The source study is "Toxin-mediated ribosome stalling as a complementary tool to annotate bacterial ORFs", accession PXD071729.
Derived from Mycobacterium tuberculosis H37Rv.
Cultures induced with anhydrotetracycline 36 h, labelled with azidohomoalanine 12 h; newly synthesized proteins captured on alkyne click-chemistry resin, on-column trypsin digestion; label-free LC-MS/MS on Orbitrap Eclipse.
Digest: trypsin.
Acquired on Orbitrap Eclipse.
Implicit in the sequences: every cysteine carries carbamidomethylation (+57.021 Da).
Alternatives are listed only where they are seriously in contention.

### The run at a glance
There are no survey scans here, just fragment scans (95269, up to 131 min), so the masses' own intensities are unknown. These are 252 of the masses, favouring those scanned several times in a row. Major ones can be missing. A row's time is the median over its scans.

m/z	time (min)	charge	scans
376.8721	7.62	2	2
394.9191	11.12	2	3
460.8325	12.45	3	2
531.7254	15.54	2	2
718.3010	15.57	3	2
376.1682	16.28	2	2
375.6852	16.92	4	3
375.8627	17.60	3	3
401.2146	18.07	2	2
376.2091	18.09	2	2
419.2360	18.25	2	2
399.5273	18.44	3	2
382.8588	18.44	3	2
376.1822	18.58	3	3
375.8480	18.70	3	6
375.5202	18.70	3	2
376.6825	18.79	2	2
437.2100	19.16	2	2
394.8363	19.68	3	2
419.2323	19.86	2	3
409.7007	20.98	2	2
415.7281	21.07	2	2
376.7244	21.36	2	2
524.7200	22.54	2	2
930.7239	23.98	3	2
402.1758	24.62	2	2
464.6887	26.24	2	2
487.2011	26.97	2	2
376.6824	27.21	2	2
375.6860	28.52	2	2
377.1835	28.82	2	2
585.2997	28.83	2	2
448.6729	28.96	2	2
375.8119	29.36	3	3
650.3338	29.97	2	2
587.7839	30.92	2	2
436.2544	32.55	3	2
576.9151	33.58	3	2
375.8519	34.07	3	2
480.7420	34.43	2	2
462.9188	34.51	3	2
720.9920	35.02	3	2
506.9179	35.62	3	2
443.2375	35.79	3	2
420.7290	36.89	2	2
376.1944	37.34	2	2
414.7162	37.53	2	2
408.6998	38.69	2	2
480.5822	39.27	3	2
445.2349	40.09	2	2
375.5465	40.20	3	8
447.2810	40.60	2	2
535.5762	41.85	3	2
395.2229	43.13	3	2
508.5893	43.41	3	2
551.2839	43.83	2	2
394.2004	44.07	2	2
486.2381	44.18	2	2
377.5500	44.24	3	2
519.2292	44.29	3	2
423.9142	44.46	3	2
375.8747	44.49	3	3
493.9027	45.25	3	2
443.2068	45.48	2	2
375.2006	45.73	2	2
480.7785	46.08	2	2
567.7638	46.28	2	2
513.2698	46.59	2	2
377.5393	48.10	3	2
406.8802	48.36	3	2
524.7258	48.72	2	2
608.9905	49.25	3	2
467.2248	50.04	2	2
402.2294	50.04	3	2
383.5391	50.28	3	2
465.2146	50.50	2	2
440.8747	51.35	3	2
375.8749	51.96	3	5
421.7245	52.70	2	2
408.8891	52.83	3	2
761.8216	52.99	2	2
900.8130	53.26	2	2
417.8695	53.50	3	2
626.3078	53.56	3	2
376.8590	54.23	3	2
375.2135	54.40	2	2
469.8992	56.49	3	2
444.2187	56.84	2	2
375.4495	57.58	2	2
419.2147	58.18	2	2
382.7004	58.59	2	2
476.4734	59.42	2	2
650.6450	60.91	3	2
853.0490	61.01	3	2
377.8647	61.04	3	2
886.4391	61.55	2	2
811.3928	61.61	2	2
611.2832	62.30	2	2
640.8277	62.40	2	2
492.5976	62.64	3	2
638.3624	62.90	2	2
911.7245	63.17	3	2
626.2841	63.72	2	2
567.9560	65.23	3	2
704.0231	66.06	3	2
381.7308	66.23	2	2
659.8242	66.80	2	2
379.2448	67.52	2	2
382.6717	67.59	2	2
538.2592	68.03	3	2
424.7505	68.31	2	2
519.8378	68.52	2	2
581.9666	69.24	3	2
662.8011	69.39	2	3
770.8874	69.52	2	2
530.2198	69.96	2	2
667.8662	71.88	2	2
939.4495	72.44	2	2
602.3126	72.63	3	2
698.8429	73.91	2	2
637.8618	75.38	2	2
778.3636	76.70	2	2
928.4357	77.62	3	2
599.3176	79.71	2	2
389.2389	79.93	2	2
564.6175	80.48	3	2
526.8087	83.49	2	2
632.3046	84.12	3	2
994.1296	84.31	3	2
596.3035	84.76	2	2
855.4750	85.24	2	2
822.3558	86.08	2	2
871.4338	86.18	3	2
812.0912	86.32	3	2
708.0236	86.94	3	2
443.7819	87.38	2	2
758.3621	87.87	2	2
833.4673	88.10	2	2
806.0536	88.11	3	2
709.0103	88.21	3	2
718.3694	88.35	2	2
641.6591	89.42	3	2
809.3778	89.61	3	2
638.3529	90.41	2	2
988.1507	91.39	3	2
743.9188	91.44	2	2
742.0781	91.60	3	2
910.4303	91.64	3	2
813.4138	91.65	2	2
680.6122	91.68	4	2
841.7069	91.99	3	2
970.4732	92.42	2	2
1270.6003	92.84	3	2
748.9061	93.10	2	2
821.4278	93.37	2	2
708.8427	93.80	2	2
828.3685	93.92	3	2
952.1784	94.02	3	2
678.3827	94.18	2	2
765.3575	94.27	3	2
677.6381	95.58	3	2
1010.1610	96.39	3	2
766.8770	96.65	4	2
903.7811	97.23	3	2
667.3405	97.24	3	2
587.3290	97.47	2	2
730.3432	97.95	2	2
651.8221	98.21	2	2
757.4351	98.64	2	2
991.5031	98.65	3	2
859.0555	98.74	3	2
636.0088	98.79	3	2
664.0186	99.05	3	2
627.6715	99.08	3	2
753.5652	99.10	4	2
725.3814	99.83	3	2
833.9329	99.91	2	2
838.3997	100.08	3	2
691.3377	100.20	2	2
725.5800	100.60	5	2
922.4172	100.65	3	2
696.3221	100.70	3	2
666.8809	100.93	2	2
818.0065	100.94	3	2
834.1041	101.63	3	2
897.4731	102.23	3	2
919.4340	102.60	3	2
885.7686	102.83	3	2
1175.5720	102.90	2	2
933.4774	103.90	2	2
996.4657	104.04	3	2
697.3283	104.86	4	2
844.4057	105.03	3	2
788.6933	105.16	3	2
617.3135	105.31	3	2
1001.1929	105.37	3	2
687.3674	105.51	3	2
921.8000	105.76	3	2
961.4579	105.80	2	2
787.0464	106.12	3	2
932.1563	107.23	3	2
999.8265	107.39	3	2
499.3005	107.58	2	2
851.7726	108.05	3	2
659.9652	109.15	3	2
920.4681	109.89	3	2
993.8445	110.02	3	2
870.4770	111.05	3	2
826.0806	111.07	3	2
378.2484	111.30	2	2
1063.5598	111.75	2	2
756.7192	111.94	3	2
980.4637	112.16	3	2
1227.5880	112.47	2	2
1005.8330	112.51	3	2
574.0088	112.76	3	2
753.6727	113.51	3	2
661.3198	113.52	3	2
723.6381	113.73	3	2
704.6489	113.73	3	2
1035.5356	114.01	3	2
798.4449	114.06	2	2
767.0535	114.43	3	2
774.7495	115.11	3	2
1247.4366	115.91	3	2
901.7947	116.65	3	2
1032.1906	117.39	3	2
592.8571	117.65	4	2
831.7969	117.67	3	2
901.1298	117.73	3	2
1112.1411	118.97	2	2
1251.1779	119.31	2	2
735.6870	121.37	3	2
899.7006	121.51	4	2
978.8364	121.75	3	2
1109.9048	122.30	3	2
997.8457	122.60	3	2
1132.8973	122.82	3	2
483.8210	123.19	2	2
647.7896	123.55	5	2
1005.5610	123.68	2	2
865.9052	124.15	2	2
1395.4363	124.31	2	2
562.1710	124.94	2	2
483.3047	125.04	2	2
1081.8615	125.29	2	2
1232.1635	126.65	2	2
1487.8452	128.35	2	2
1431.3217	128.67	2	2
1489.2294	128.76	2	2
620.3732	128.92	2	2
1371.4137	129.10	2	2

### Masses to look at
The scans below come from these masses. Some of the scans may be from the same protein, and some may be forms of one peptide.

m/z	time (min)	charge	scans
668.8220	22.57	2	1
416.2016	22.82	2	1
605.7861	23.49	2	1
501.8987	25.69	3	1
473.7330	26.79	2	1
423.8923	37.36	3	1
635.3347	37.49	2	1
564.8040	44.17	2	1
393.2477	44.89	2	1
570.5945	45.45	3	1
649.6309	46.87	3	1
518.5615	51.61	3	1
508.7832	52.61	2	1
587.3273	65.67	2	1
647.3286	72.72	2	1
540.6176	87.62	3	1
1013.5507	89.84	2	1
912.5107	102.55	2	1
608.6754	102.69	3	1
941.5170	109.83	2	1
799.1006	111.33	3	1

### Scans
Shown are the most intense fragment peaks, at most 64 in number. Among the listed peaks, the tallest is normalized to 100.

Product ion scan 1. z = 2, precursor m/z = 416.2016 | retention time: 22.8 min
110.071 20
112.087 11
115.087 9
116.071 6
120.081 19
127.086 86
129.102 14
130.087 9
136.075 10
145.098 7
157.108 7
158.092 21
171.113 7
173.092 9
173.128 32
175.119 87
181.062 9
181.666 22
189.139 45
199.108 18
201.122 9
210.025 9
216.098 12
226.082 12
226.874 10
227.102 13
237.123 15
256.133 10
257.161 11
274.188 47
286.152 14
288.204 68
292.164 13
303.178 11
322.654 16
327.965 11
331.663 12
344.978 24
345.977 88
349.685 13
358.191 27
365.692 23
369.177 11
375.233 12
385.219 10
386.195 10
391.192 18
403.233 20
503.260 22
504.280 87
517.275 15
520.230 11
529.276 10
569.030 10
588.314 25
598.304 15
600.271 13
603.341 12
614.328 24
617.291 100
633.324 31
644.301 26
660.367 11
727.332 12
Annotation:
* 112.087 = immonium R-NH3
* 157.108 = y_1-H2O
* 158.092 = y_1-NH3
* 175.119 = y_1
* 216.098 = a_2
* 226.082 = b_2-H2O
* 288.204 = y_2
* 385.219 = y_3-H2O
* 403.233 = y_3
* 517.275 = y_4
* 588.314 = y_5
Interpretation: NEANDLR
Est. probability: 0.95
Not ruled out: nothing close
Source protein: Uncharacterized protein Rv2082 (Rv2082, Q10690)

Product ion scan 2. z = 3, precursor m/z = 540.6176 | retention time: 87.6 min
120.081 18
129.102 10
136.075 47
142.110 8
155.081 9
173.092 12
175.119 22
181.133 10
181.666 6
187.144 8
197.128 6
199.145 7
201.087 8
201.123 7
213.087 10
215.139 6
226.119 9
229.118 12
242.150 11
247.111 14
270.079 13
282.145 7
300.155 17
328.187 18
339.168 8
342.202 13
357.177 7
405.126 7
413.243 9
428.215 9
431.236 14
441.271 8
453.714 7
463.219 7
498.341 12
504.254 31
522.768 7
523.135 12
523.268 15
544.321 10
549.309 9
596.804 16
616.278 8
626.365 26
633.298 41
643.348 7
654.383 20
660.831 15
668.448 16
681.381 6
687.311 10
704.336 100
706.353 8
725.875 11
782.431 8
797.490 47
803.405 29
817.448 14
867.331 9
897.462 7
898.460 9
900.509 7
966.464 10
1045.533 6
Annotation:
* 136.075 = immonium Y
* 175.119 = y_1
* 242.150 = b_2
* 413.243 = IDAL internal
* 463.219 = DALY internal
* 504.254 = y_4
* 616.278 = y_5-NH3
* 633.298 = y_5
* 654.383 = b_6
* 687.311 = y_6-NH3
* 704.336 = y_6
* 803.405 = y_7
* 817.448 = b_7
* 966.464 = y_8
Interpretation: IQIDALYVAENSQR
Est. probability: 0.98
Not ruled out: nothing close
Source protein: Probable N-acetyltransferase Rv2775 (Rv2775, O33317)
Another precursor seems to contribute: EAVGAFFDTHIAANR (3+), giving b_2 201.087, b_3 300.155, b_4 357.177, b_5 428.215, y_4 431.236, y_5 544.321, y_6 681.381, y_7 782.431, y_8 897.462

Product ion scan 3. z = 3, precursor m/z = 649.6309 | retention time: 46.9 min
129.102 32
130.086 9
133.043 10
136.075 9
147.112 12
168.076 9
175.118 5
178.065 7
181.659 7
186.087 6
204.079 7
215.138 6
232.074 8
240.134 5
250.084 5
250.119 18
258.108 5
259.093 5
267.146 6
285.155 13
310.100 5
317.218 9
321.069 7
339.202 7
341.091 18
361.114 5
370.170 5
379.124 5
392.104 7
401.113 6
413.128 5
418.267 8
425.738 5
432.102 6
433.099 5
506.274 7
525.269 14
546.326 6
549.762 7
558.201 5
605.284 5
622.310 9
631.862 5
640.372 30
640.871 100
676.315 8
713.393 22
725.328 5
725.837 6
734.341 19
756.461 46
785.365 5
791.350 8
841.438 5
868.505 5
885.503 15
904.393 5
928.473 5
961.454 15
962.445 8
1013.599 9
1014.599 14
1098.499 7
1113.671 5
Annotation:
* 136.075 = immonium Y
* 175.118 = y_1
* 250.119 = a_2
* 549.762 = y_10²⁺
* 605.284 = y_5
* 676.315 = y_6
* 725.328 = y_14-H2O²⁺
* 725.837 = y_14-NH3²⁺
* 734.341 = y_14²⁺
* 791.350 = y_7
* 961.454 = y_9
* 1098.499 = y_10
Interpretation: NYTTPSGQHGIDAMQNGR
Est. probability: 0.90
Not ruled out: nothing close
Source protein: ESX-2 secretion system protein EccA2 (eccA2, P9WPH7)
Another precursor seems to contribute: QGVKEPLQTGIK (2+), giving y_1 147.112, b_2 186.087, b_3 285.155, y_3 317.218, y_4 418.267, y_5 546.326, y_7 756.461, y_8 885.503, y_9 1013.599

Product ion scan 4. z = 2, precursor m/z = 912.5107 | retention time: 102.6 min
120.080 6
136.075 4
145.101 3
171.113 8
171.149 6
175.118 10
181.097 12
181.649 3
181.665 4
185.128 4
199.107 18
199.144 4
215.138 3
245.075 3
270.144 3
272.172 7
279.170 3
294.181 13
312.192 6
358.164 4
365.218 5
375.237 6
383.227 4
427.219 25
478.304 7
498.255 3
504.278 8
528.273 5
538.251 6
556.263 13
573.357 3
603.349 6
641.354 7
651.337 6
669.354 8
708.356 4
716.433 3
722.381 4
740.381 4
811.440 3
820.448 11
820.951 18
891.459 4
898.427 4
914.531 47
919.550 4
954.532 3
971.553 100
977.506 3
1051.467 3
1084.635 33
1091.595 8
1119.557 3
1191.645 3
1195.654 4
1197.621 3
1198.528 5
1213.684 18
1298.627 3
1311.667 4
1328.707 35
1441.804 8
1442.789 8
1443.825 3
Annotation:
* 171.113 = LG internal
* 175.118 = y_1
* 181.097 = PT-H2O internal
* 185.128 = b_2
* 199.107 = PT internal
* 215.138 = TI internal
* 245.075 = DE internal
* 270.144 = APT internal
* 294.181 = PTI-H2O internal
* 312.192 = PTI internal
* 358.164 = IDE internal
* 365.218 = b_4-H2O
* 375.237 = y_3
* 383.227 = b_4
* 427.219 = PTID internal
* 478.304 = b_5-H2O
* 504.278 = y_4
* 556.263 = PTIDE internal
* 603.349 = y_5
* 641.354 = PTLVET internal
* 716.433 = y_6
* 722.381 = b_7-H2O
* 740.381 = b_7
* 811.440 = y_15-H2O²⁺
* 820.448 = y_15²⁺
* 820.951 = y_15²⁺ M+1
* 914.531 = y_8
* 954.532 = y_9-NH3
* 971.553 = y_9
* 1084.635 = y_10
* 1195.654 = y_11-H2O
* 1213.684 = y_11
* 1311.667 = y_12-NH3
* 1328.707 = y_12
* 1441.804 = y_13
Interpretation: IAPTIDELGPTLVETVR
Est. probability: 0.99
Not ruled out: nothing close
Source protein: Uncharacterized protein Rv2082 (Rv2082, Q10690)

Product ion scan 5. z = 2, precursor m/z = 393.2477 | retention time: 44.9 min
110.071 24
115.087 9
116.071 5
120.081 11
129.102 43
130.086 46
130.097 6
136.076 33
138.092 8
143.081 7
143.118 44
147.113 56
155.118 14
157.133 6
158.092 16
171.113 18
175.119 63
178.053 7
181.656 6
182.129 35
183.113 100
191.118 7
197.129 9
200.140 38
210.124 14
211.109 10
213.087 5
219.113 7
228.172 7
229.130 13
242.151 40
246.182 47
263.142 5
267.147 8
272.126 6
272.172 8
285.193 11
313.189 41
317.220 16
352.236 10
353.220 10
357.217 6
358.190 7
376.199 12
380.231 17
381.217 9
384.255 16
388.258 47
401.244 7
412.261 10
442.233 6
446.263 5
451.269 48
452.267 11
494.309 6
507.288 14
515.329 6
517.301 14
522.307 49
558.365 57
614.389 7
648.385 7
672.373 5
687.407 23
Annotation:
* 129.102 = y_1-H2O
* 130.086 = y_1-NH3
* 147.113 = y_1
* 200.140 = a_2
* 210.124 = b_2-H2O
* 211.109 = b_2-NH3
* 228.172 = y_2-H2O
* 242.151 = GLA internal
* 246.182 = y_2
* 267.147 = b_3-H2O
* 313.189 = GLAA internal
* 317.220 = y_3
* 380.231 = b_4-H2O
* 381.217 = b_4-NH3
* 388.258 = y_4
* 451.269 = b_5-H2O
* 522.307 = b_6-H2O
* 558.365 = y_6
Interpretation: QVGLAAVK
Est. probability: 0.99
Not ruled out: nothing close
Source protein: ESX-2 secretion system protein EccA2 (eccA2, P9WPH7)

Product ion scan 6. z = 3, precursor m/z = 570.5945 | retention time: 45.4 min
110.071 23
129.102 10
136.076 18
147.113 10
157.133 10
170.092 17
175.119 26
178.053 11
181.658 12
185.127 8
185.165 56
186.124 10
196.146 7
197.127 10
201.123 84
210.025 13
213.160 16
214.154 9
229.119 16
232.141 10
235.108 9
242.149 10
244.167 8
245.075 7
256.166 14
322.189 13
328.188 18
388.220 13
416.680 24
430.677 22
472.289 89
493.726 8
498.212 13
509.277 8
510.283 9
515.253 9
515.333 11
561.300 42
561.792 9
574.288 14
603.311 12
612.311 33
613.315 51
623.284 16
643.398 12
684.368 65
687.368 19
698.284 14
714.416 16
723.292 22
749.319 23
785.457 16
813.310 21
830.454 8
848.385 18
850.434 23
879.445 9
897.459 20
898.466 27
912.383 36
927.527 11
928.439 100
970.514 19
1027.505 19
Annotation:
* 110.071 = immonium H
* 129.102 = y_1-H2O
* 136.076 = immonium Y
* 147.113 = y_1
* 244.167 = y_2
* 388.220 = y_4
* 430.677 = b_7²⁺
* 574.288 = y_6
* 687.368 = y_7
* 723.292 = b_6
* 850.434 = y_8
Interpretation: RSDFCGHYIGESGPK
Est. probability: 0.90
Not ruled out: nothing close
Source protein: ESX-2 secretion system protein EccA2 (eccA2, P9WPH7)
Another precursor seems to contribute: IVDEPDPVTR (2+), giving y_1 175.119, b_2 213.160, b_3 328.188, y_4 472.289, y_6 684.368, y_8 928.439, y_9 1027.505

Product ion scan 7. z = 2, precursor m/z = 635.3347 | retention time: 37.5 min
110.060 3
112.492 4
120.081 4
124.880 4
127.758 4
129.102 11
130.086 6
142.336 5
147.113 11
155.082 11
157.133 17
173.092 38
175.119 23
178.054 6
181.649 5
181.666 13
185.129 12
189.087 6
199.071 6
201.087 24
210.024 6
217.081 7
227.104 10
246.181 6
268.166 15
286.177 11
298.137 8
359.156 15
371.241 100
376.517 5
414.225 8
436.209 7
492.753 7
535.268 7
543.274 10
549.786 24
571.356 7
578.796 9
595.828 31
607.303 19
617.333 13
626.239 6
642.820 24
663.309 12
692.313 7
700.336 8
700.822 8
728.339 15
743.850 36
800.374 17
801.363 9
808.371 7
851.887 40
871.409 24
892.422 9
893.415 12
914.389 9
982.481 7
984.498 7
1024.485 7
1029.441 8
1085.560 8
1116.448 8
Annotation:
* 129.102 = y_1-H2O
* 130.086 = y_1-NH3
* 147.113 = y_1
* 157.133 = a_2
* 185.129 = b_2
* 246.181 = y_2
* 268.166 = b_3-H2O
* 286.177 = b_3
* 436.209 = y_7²⁺
* 492.753 = y_8²⁺
* 543.274 = y_9²⁺
* 578.796 = y_10²⁺
* 663.309 = y_5
* 800.374 = y_6
* 871.409 = y_7
* 984.498 = y_8
* 1024.485 = b_9
* 1085.560 = y_9
Interpretation: LATIAHQCEVK
Est. probability: 0.99
Not ruled out: nothing close
Source protein: Uncharacterized protein Rv2082 (Rv2082, Q10690)

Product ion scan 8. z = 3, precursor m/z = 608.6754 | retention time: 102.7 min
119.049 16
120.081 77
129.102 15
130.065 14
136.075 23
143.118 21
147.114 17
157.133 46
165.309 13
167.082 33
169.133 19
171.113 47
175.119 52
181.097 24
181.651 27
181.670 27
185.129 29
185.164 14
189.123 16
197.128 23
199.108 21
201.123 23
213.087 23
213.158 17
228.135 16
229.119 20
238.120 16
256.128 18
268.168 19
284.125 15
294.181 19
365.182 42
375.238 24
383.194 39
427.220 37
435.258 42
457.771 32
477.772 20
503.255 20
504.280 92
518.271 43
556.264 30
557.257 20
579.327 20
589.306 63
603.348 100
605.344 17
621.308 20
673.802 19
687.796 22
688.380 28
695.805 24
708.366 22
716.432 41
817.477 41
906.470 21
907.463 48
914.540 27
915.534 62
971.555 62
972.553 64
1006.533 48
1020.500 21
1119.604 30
The same neutral mass as scan 4, at another charge and at about the same time. The peaks in common include scan 4's b_2, y_1, y_3, y_4, y_5, y_6, y_8 and y_9.
Annotation:
* 157.133 = a_2
* 175.119 = y_1
* 185.129 = b_2
* 238.120 = GPT-H2O internal
* 256.128 = GPT internal
* 268.168 = LGP internal
* 375.238 = y_3
* 427.220 = PTID internal
* 457.771 = y_8²⁺
* 477.772 = y_9-NH3²⁺
* 504.280 = y_4
* 556.264 = PTIDE internal
* 603.348 = y_5
* 716.432 = y_6
* 817.477 = y_7
* 914.540 = y_8
* 971.555 = y_9
* 972.553 = y_9 M+1
Interpretation: IAPTIDELGPTLVETVR
Est. probability: 0.99
Not ruled out: nothing close
Source protein: Uncharacterized protein Rv2082 (Rv2082, Q10690)

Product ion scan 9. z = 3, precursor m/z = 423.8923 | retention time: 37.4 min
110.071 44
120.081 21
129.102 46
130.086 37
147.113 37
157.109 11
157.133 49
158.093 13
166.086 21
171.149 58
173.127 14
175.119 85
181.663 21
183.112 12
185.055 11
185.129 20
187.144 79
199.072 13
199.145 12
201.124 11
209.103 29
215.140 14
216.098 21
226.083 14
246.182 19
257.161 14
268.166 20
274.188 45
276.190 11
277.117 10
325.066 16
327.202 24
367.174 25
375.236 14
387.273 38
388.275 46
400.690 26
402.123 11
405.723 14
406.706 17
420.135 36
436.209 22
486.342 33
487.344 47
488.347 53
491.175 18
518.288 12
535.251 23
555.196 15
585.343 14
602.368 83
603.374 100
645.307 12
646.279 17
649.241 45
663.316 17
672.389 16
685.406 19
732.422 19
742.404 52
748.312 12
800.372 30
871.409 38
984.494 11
The same neutral mass as scan 7, at another charge and at about the same time. Shared peaks include scan 7's b_2, y_1, y_2, y_5, y_6, y_7, y_7²⁺ and y_8.
Annotation:
* 110.071 = immonium H
* 129.102 = y_1-H2O
* 130.086 = y_1-NH3
* 147.113 = y_1
* 157.133 = a_2
* 185.129 = b_2
* 246.182 = y_2
* 268.166 = b_3-H2O
* 400.690 = y_6²⁺
* 436.209 = y_7²⁺
* 535.251 = y_4
* 555.196 = HQCE internal
* 645.307 = y_5-H2O
* 663.316 = y_5
* 800.372 = y_6
* 871.409 = y_7
* 984.494 = y_8
Interpretation: LATIAHQCEVK
Est. probability: 0.99
Not ruled out: nothing close
Source protein: Uncharacterized protein Rv2082 (Rv2082, Q10690)

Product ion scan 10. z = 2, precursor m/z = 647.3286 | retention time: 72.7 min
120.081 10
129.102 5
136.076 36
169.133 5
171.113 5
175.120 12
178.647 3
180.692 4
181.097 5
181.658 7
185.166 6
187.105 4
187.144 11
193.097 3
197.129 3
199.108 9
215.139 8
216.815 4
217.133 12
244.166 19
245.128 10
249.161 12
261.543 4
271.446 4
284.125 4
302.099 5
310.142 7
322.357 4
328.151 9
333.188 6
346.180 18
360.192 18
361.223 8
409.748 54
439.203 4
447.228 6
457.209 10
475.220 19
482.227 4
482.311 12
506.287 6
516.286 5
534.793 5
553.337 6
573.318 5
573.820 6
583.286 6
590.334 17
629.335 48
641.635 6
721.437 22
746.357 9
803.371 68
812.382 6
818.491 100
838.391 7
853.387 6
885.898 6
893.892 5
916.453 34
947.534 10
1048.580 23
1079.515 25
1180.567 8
Annotation:
* 136.076 = immonium Y
* 175.120 = y_1
* 187.144 = a_2
* 197.129 = b_2-H2O
* 215.139 = b_2
* 333.188 = y_3
* 360.192 = b_3-H2O
* 583.286 = y_5
* 746.357 = y_6
* 803.371 = y_7
* 916.453 = y_8
* 1079.515 = y_9
* 1180.567 = y_10
Interpretation: LTYLGYSYGTR
Est. probability: 0.99
Not ruled out: nothing close
Source protein: Serine protease Hip1 (hip1, P9WHR3)
Another precursor seems to contribute: FPTEPPAAPLPR (2+), giving b_2 245.128, b_3 346.180, b_4 475.220, y_4 482.311, y_7 721.437, y_8 818.491, y_9 947.534, y_10 1048.580

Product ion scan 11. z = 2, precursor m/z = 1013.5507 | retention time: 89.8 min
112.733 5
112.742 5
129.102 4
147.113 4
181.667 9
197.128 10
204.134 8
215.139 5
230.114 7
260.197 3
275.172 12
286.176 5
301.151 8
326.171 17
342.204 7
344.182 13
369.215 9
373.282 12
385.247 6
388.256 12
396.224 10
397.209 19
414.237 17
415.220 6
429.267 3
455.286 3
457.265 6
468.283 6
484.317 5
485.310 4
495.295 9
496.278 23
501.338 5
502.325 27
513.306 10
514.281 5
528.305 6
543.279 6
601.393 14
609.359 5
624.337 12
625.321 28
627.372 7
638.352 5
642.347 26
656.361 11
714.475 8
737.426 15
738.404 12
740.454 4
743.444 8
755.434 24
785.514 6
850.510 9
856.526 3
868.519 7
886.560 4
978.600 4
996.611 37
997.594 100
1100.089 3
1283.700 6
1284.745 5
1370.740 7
Annotation:
* 129.102 = y_1-H2O
* 147.113 = y_1
* 197.128 = b_2-H2O
* 204.134 = y_2
* 215.139 = b_2
* 275.172 = y_3
* 326.171 = b_3-H2O
* 344.182 = b_3
* 388.256 = y_4
* 415.220 = TEIA internal
* 457.265 = b_4
* 484.317 = y_5-NH3
* 501.338 = y_5
* 528.305 = b_5
* 638.352 = b_6-H2O
* 656.361 = b_6
* 743.444 = y_7
* 856.526 = y_8
* 1283.700 = y_12
* 1370.740 = y_13
Interpretation: LTEIAQSGNQQINQILAGK
Est. probability: 0.99
Not ruled out: nothing close
Source protein: Uncharacterized protein Rv2082 (Rv2082, Q10690)

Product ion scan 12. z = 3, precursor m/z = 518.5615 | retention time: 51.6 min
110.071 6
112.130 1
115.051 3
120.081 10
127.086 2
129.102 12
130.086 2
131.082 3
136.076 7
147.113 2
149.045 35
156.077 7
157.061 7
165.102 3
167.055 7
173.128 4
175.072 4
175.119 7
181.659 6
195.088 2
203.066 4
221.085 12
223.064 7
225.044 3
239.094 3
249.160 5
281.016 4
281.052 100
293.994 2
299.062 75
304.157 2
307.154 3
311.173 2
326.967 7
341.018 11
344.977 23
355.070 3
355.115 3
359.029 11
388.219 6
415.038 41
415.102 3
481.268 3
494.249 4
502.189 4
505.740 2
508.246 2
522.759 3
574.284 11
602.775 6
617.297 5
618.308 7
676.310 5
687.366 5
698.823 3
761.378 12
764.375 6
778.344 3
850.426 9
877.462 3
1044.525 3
Compared with scan 6, this peptide measures about 156.10 Da lighter. The peaks in common include scan 6's y_1, y_4, y_6, y_7 and y_8.
Annotation:
* 110.071 = immonium H
* 120.081 = immonium F
* 129.102 = y_1-H2O
* 130.086 = y_1-NH3
* 136.076 = immonium Y
* 147.113 = y_1
* 175.072 = a_2
* 203.066 = b_2
* 388.219 = y_4
* 494.249 = y_9²⁺
* 522.759 = y_10²⁺
* 574.284 = y_6
* 602.775 = y_11²⁺
* 676.310 = y_12²⁺
* 687.366 = y_7
* 850.426 = y_8
Interpretation: SDFCGHYIGESGPK
Est. probability: 0.99
Not ruled out: nothing close
Source protein: ESX-2 secretion system protein EccA2 (eccA2, P9WPH7)

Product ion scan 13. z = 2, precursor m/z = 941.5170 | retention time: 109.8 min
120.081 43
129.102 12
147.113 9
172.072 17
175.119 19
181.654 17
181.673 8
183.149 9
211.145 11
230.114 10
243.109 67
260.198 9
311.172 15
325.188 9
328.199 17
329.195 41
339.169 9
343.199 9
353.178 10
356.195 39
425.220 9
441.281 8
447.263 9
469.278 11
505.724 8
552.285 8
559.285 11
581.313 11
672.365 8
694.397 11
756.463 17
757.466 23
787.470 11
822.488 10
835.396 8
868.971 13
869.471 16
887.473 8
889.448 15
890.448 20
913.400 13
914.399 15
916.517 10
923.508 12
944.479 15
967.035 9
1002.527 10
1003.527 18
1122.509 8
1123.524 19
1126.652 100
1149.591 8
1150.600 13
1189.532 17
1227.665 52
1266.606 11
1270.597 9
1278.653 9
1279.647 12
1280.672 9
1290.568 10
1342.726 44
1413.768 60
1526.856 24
Annotation:
* 172.072 = b_2
* 175.119 = y_1
* 243.109 = b_3
* 328.199 = a_4
* 339.169 = b_4-NH3
* 356.195 = b_4
* 441.281 = a_5
* 469.278 = b_5
* 787.470 = y_7
* 916.517 = y_8
* 1126.652 = y_10
* 1278.653 = b_13-NH3
* 1279.647 = b_13-NH3 M+1
* 1342.726 = y_12
* 1413.768 = y_13
* 1526.856 = y_14
Interpretation: GNAIIADTPLELSALVER
Est. probability: 0.99
Not ruled out: nothing close
Source protein: Possible enoyl-CoA hydratase EchA4 (Enoyl hydrase) (Unsaturated acyl-CoA hydratase) (Crotonase) (echA4, I6Y8F2)

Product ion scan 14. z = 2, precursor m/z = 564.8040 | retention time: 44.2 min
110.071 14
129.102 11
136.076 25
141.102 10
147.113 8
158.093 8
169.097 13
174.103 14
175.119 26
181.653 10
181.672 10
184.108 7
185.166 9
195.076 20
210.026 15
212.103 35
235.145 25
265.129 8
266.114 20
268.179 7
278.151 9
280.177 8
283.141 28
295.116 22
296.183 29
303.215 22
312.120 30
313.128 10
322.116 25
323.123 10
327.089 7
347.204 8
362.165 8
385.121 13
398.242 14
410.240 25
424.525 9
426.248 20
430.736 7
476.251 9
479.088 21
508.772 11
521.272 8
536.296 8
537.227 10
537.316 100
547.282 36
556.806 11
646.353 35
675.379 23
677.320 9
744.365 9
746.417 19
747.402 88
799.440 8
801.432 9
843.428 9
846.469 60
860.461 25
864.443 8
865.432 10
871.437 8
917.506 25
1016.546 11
Annotation:
* 158.093 = y_1-NH3
* 175.119 = y_1
* 184.108 = a_2
* 195.076 = b_2-NH3
* 212.103 = b_2
* 265.129 = b_3-H2O
* 266.114 = b_3-NH3
* 283.141 = b_3
* 347.204 = y_3
* 476.251 = y_4
* 547.282 = y_5
* 646.353 = y_6
* 747.402 = y_7
* 846.469 = y_8
* 917.506 = y_9
Interpretation: NPAVTVAETAR
Est. probability: 0.99
Not ruled out: nothing close
Source protein: Probable PhiRv1 phage protein (Rv1578c, O06612)
Another precursor seems to contribute: IGVNAGSLDKR (2+), giving y_2 303.215, y_6 675.379, y_7 746.417, y_8 860.461, y_10 1016.546

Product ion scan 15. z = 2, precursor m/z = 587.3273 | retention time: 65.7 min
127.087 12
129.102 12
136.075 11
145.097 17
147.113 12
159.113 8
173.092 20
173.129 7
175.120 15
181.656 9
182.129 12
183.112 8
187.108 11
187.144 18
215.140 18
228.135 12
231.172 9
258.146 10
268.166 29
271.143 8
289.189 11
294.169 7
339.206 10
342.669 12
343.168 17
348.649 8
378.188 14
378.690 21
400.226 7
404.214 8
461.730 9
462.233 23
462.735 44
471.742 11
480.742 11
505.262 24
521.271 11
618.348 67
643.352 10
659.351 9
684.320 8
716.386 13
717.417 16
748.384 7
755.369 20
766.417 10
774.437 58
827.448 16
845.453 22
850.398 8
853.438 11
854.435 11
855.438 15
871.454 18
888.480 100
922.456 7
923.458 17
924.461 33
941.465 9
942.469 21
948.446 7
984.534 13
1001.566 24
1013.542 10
Annotation:
* 129.102 = y_1-H2O
* 145.097 = a_2
* 147.113 = y_1
* 173.092 = b_2
* 268.166 = b_3-H2O
* 271.143 = NGV internal
* 289.189 = y_3
* 404.214 = y_4
* 505.262 = y_5
* 618.348 = y_6
* 717.417 = y_7
* 774.437 = y_8
* 871.454 = y_9-NH3
* 888.480 = y_9
* 984.534 = y_10-NH3
* 1001.566 = y_10
Interpretation: ATINGVLTDAAK
Est. probability: 0.99
Not ruled out: nothing close
Source protein: ESX-2 secretion system protein EccA2 (eccA2, P9WPH7)

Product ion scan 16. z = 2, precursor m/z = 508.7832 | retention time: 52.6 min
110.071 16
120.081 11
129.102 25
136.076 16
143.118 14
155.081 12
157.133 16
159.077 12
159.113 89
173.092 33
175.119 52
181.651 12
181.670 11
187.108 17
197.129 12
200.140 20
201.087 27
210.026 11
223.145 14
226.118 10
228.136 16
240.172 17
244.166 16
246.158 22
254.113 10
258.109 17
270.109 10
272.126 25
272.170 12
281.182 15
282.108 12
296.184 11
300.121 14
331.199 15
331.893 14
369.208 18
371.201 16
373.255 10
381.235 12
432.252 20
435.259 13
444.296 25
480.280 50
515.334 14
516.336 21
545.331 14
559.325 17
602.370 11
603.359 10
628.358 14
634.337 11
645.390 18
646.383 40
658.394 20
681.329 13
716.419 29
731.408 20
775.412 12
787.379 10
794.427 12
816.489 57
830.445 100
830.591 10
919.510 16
Annotation:
* 129.102 = y_1-H2O
* 173.092 = a_2
* 201.087 = b_2
* 244.166 = y_2
* 258.109 = b_3
* 331.199 = y_3
* 432.252 = y_4
* 545.331 = y_5
* 646.383 = y_6
* 816.489 = y_8
Interpretation: AEGLTITSPK
Est. probability: 0.99
Not ruled out: nothing close
Source protein: Probable PhiRv1 phage protein (Rv1578c, O06612)
Another precursor seems to contribute: SVGDVDAVVR (2+), giving y_1 175.119, b_2 187.108, y_3 373.255, y_4 444.296, y_5 559.325, y_6 658.394, y_8 830.445

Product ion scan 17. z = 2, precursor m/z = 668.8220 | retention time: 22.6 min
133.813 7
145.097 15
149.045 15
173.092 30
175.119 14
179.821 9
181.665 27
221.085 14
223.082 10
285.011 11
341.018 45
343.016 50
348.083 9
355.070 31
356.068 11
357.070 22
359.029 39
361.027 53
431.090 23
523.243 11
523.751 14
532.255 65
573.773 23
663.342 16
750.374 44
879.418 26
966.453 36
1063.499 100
Annotation:
* 145.097 = a_2
* 173.092 = b_2
* 175.119 = y_1
* 532.255 = y_10²⁺
* 573.773 = y_11-H2O²⁺
* 663.342 = y_6
* 750.374 = y_7
* 879.418 = y_8
* 966.453 = y_9
* 1063.499 = y_10
Interpretation: TATPSESGTQTTR
Est. probability: 0.99
Not ruled out: nothing close
Source protein: Putative lipoprotein LppO (lppO, P9WK71)

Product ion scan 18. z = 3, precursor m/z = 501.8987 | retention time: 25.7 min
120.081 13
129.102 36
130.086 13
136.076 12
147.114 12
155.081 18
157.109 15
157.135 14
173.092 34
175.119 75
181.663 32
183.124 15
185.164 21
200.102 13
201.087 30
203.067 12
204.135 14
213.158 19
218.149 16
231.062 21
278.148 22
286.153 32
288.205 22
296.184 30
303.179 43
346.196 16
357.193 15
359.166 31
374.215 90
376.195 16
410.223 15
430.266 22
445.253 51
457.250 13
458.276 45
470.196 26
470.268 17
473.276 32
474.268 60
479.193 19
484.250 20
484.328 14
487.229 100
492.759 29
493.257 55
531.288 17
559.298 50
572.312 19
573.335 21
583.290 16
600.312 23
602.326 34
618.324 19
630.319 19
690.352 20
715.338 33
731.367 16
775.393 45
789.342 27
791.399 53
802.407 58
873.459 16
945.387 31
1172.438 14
Annotation:
* 157.109 = y_1-H2O
* 175.119 = y_1
* 286.153 = y_2-NH3
* 303.179 = y_2
* 357.193 = y_3-NH3
* 359.166 = b_3
* 374.215 = y_3
* 445.253 = y_4
* 470.196 = b_4-NH3
* 487.229 = b_4
* 559.298 = y_5
* 572.312 = a_5
* 583.290 = b_5-NH3
* 600.312 = b_5
* 715.338 = b_6
* 789.342 = y_7
* 945.387 = b_8
Interpretation: SRDQLDDDNAAQR
Est. probability: 0.99
Not ruled out: nothing close
Source protein: ESX-2 secretion system protein EccA2 (eccA2, P9WPH7)

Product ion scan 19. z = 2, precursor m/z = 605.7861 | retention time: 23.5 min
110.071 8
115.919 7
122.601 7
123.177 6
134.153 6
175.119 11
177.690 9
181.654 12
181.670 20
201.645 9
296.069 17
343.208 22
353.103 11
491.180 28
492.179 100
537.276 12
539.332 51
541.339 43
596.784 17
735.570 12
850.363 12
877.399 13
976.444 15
Annotation:
* 110.071 = immonium H
* 175.119 = y_1
* 343.208 = y_3
* 596.784 = p-H2O²⁺
* 850.363 = b_8-H2O
* 877.399 = y_8
* 976.444 = y_9
Interpretation: HPVTSCADPAR
Est. probability: 0.80
Not ruled out: nothing close
Source protein: Probable NAD(+) phosphorylase Rv3189 (Rv3189, O53335), if the peptide is right

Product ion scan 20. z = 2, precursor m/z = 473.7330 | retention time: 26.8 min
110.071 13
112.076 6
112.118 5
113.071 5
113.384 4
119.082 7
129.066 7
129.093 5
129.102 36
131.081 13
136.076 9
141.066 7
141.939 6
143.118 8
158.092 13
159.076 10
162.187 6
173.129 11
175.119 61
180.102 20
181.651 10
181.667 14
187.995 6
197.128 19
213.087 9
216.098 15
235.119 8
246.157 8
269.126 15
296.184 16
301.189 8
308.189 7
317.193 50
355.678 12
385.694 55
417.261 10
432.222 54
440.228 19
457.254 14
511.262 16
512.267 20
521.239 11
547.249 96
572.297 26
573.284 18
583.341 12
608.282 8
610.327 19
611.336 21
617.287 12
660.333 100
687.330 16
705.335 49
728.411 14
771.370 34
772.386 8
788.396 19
Annotation:
* 131.081 = a_2
* 141.066 = b_2-H2O
* 158.092 = y_1-NH3
* 159.076 = b_2
* 175.119 = y_1
* 216.098 = SQ internal
* 246.157 = y_2
* 269.126 = b_3-H2O
* 317.193 = y_3
* 385.694 = y_7-H2O²⁺
* 432.222 = y_4
* 547.249 = y_5
* 660.333 = y_6
* 771.370 = y_7-NH3
* 788.396 = y_7
Interpretation: ASQLDDAAR
Est. probability: 0.99
Not ruled out: nothing close
Source protein: ESX-2 secretion system protein EccA2 (eccA2, P9WPH7)

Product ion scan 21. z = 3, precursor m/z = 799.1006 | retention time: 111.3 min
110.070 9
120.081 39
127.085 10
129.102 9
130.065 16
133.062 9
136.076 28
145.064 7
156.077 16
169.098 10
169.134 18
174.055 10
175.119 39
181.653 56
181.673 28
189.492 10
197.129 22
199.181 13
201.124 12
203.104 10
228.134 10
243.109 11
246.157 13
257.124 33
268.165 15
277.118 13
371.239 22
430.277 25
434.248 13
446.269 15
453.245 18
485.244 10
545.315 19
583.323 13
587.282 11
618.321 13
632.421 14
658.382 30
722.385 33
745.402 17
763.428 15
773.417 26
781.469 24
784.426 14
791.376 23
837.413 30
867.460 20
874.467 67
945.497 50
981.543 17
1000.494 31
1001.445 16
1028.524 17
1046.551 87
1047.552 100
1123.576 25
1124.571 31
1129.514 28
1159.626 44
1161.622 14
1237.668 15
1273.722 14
Annotation:
* 175.119 = y_1
* 257.124 = b_3
* 430.277 = y_4
* 453.245 = b_5
* 658.382 = y_6
* 773.417 = y_7
* 874.467 = y_8
* 945.497 = y_9
* 1028.524 = y_10-H2O
* 1046.551 = y_10
* 1047.552 = y_10 M+1
* 1123.576 = b_11
* 1124.571 = b_11 M+1
* 1159.626 = y_11
Interpretation: AGQPVSVQDLQIITATDIDAAIR
Est. probability: 0.99
Not ruled out: nothing close
Source protein: ESX-2 secretion system protein EccA2 (eccA2, P9WPH7)

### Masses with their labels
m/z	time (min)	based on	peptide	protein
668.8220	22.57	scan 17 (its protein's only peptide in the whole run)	TATPSESGTQTTR	lppO (rests on one peptide)
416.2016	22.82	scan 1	NEANDLR	Rv2082
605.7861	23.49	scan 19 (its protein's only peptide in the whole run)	HPVTSCADPAR (uncertain)	Rv3189, if the peptide is right (rests on one peptide)
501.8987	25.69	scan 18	SRDQLDDDNAAQR	eccA2
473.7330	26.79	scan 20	ASQLDDAAR	eccA2
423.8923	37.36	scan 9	LATIAHQCEVK	Rv2082
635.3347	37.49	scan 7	LATIAHQCEVK	Rv2082
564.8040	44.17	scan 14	NPAVTVAETAR	Probable PhiRv1 phage protein (O06612)
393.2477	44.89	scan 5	QVGLAAVK	eccA2
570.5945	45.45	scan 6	RSDFCGHYIGESGPK	eccA2
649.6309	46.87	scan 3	NYTTPSGQHGIDAMQNGR	eccA2
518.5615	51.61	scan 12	SDFCGHYIGESGPK	eccA2
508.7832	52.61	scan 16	AEGLTITSPK	Probable PhiRv1 phage protein (O06612)
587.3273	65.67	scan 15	ATINGVLTDAAK	eccA2
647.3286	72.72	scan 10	LTYLGYSYGTR	hip1
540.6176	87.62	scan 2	IQIDALYVAENSQR	Rv2775
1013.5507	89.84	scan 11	LTEIAQSGNQQINQILAGK	Rv2082
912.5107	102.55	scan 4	IAPTIDELGPTLVETVR	Rv2082
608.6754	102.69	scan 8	IAPTIDELGPTLVETVR	Rv2082
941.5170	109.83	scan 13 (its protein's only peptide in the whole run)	GNAIIADTPLELSALVER	echA4 (rests on one peptide)
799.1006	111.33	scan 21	AGQPVSVQDLQIITATDIDAAIR	eccA2

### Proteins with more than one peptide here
- Scans 1, 4, 7, 8, 9 and 11: 4 peptides of Uncharacterized protein Rv2082 (Rv2082, Q10690). These scans cover residues 42-48, 76-86, 104-122 and 615-631 of its 721 residues.
- Scans 3, 5, 6, 12, 15, 18, 20 and 21: 8 peptides of ESX-2 secretion system protein EccA2 (eccA2, P9WPH7). These scans cover residues 262-273, 305-317, 332-339, 406-420, 523-531, 543-560 and 583-605 of its 619 residues.
- Scans 14 and 16: 2 peptides of Probable PhiRv1 phage protein (Rv1578c, O06612). These scans cover residues 92-101 and 108-118 of its 156 residues.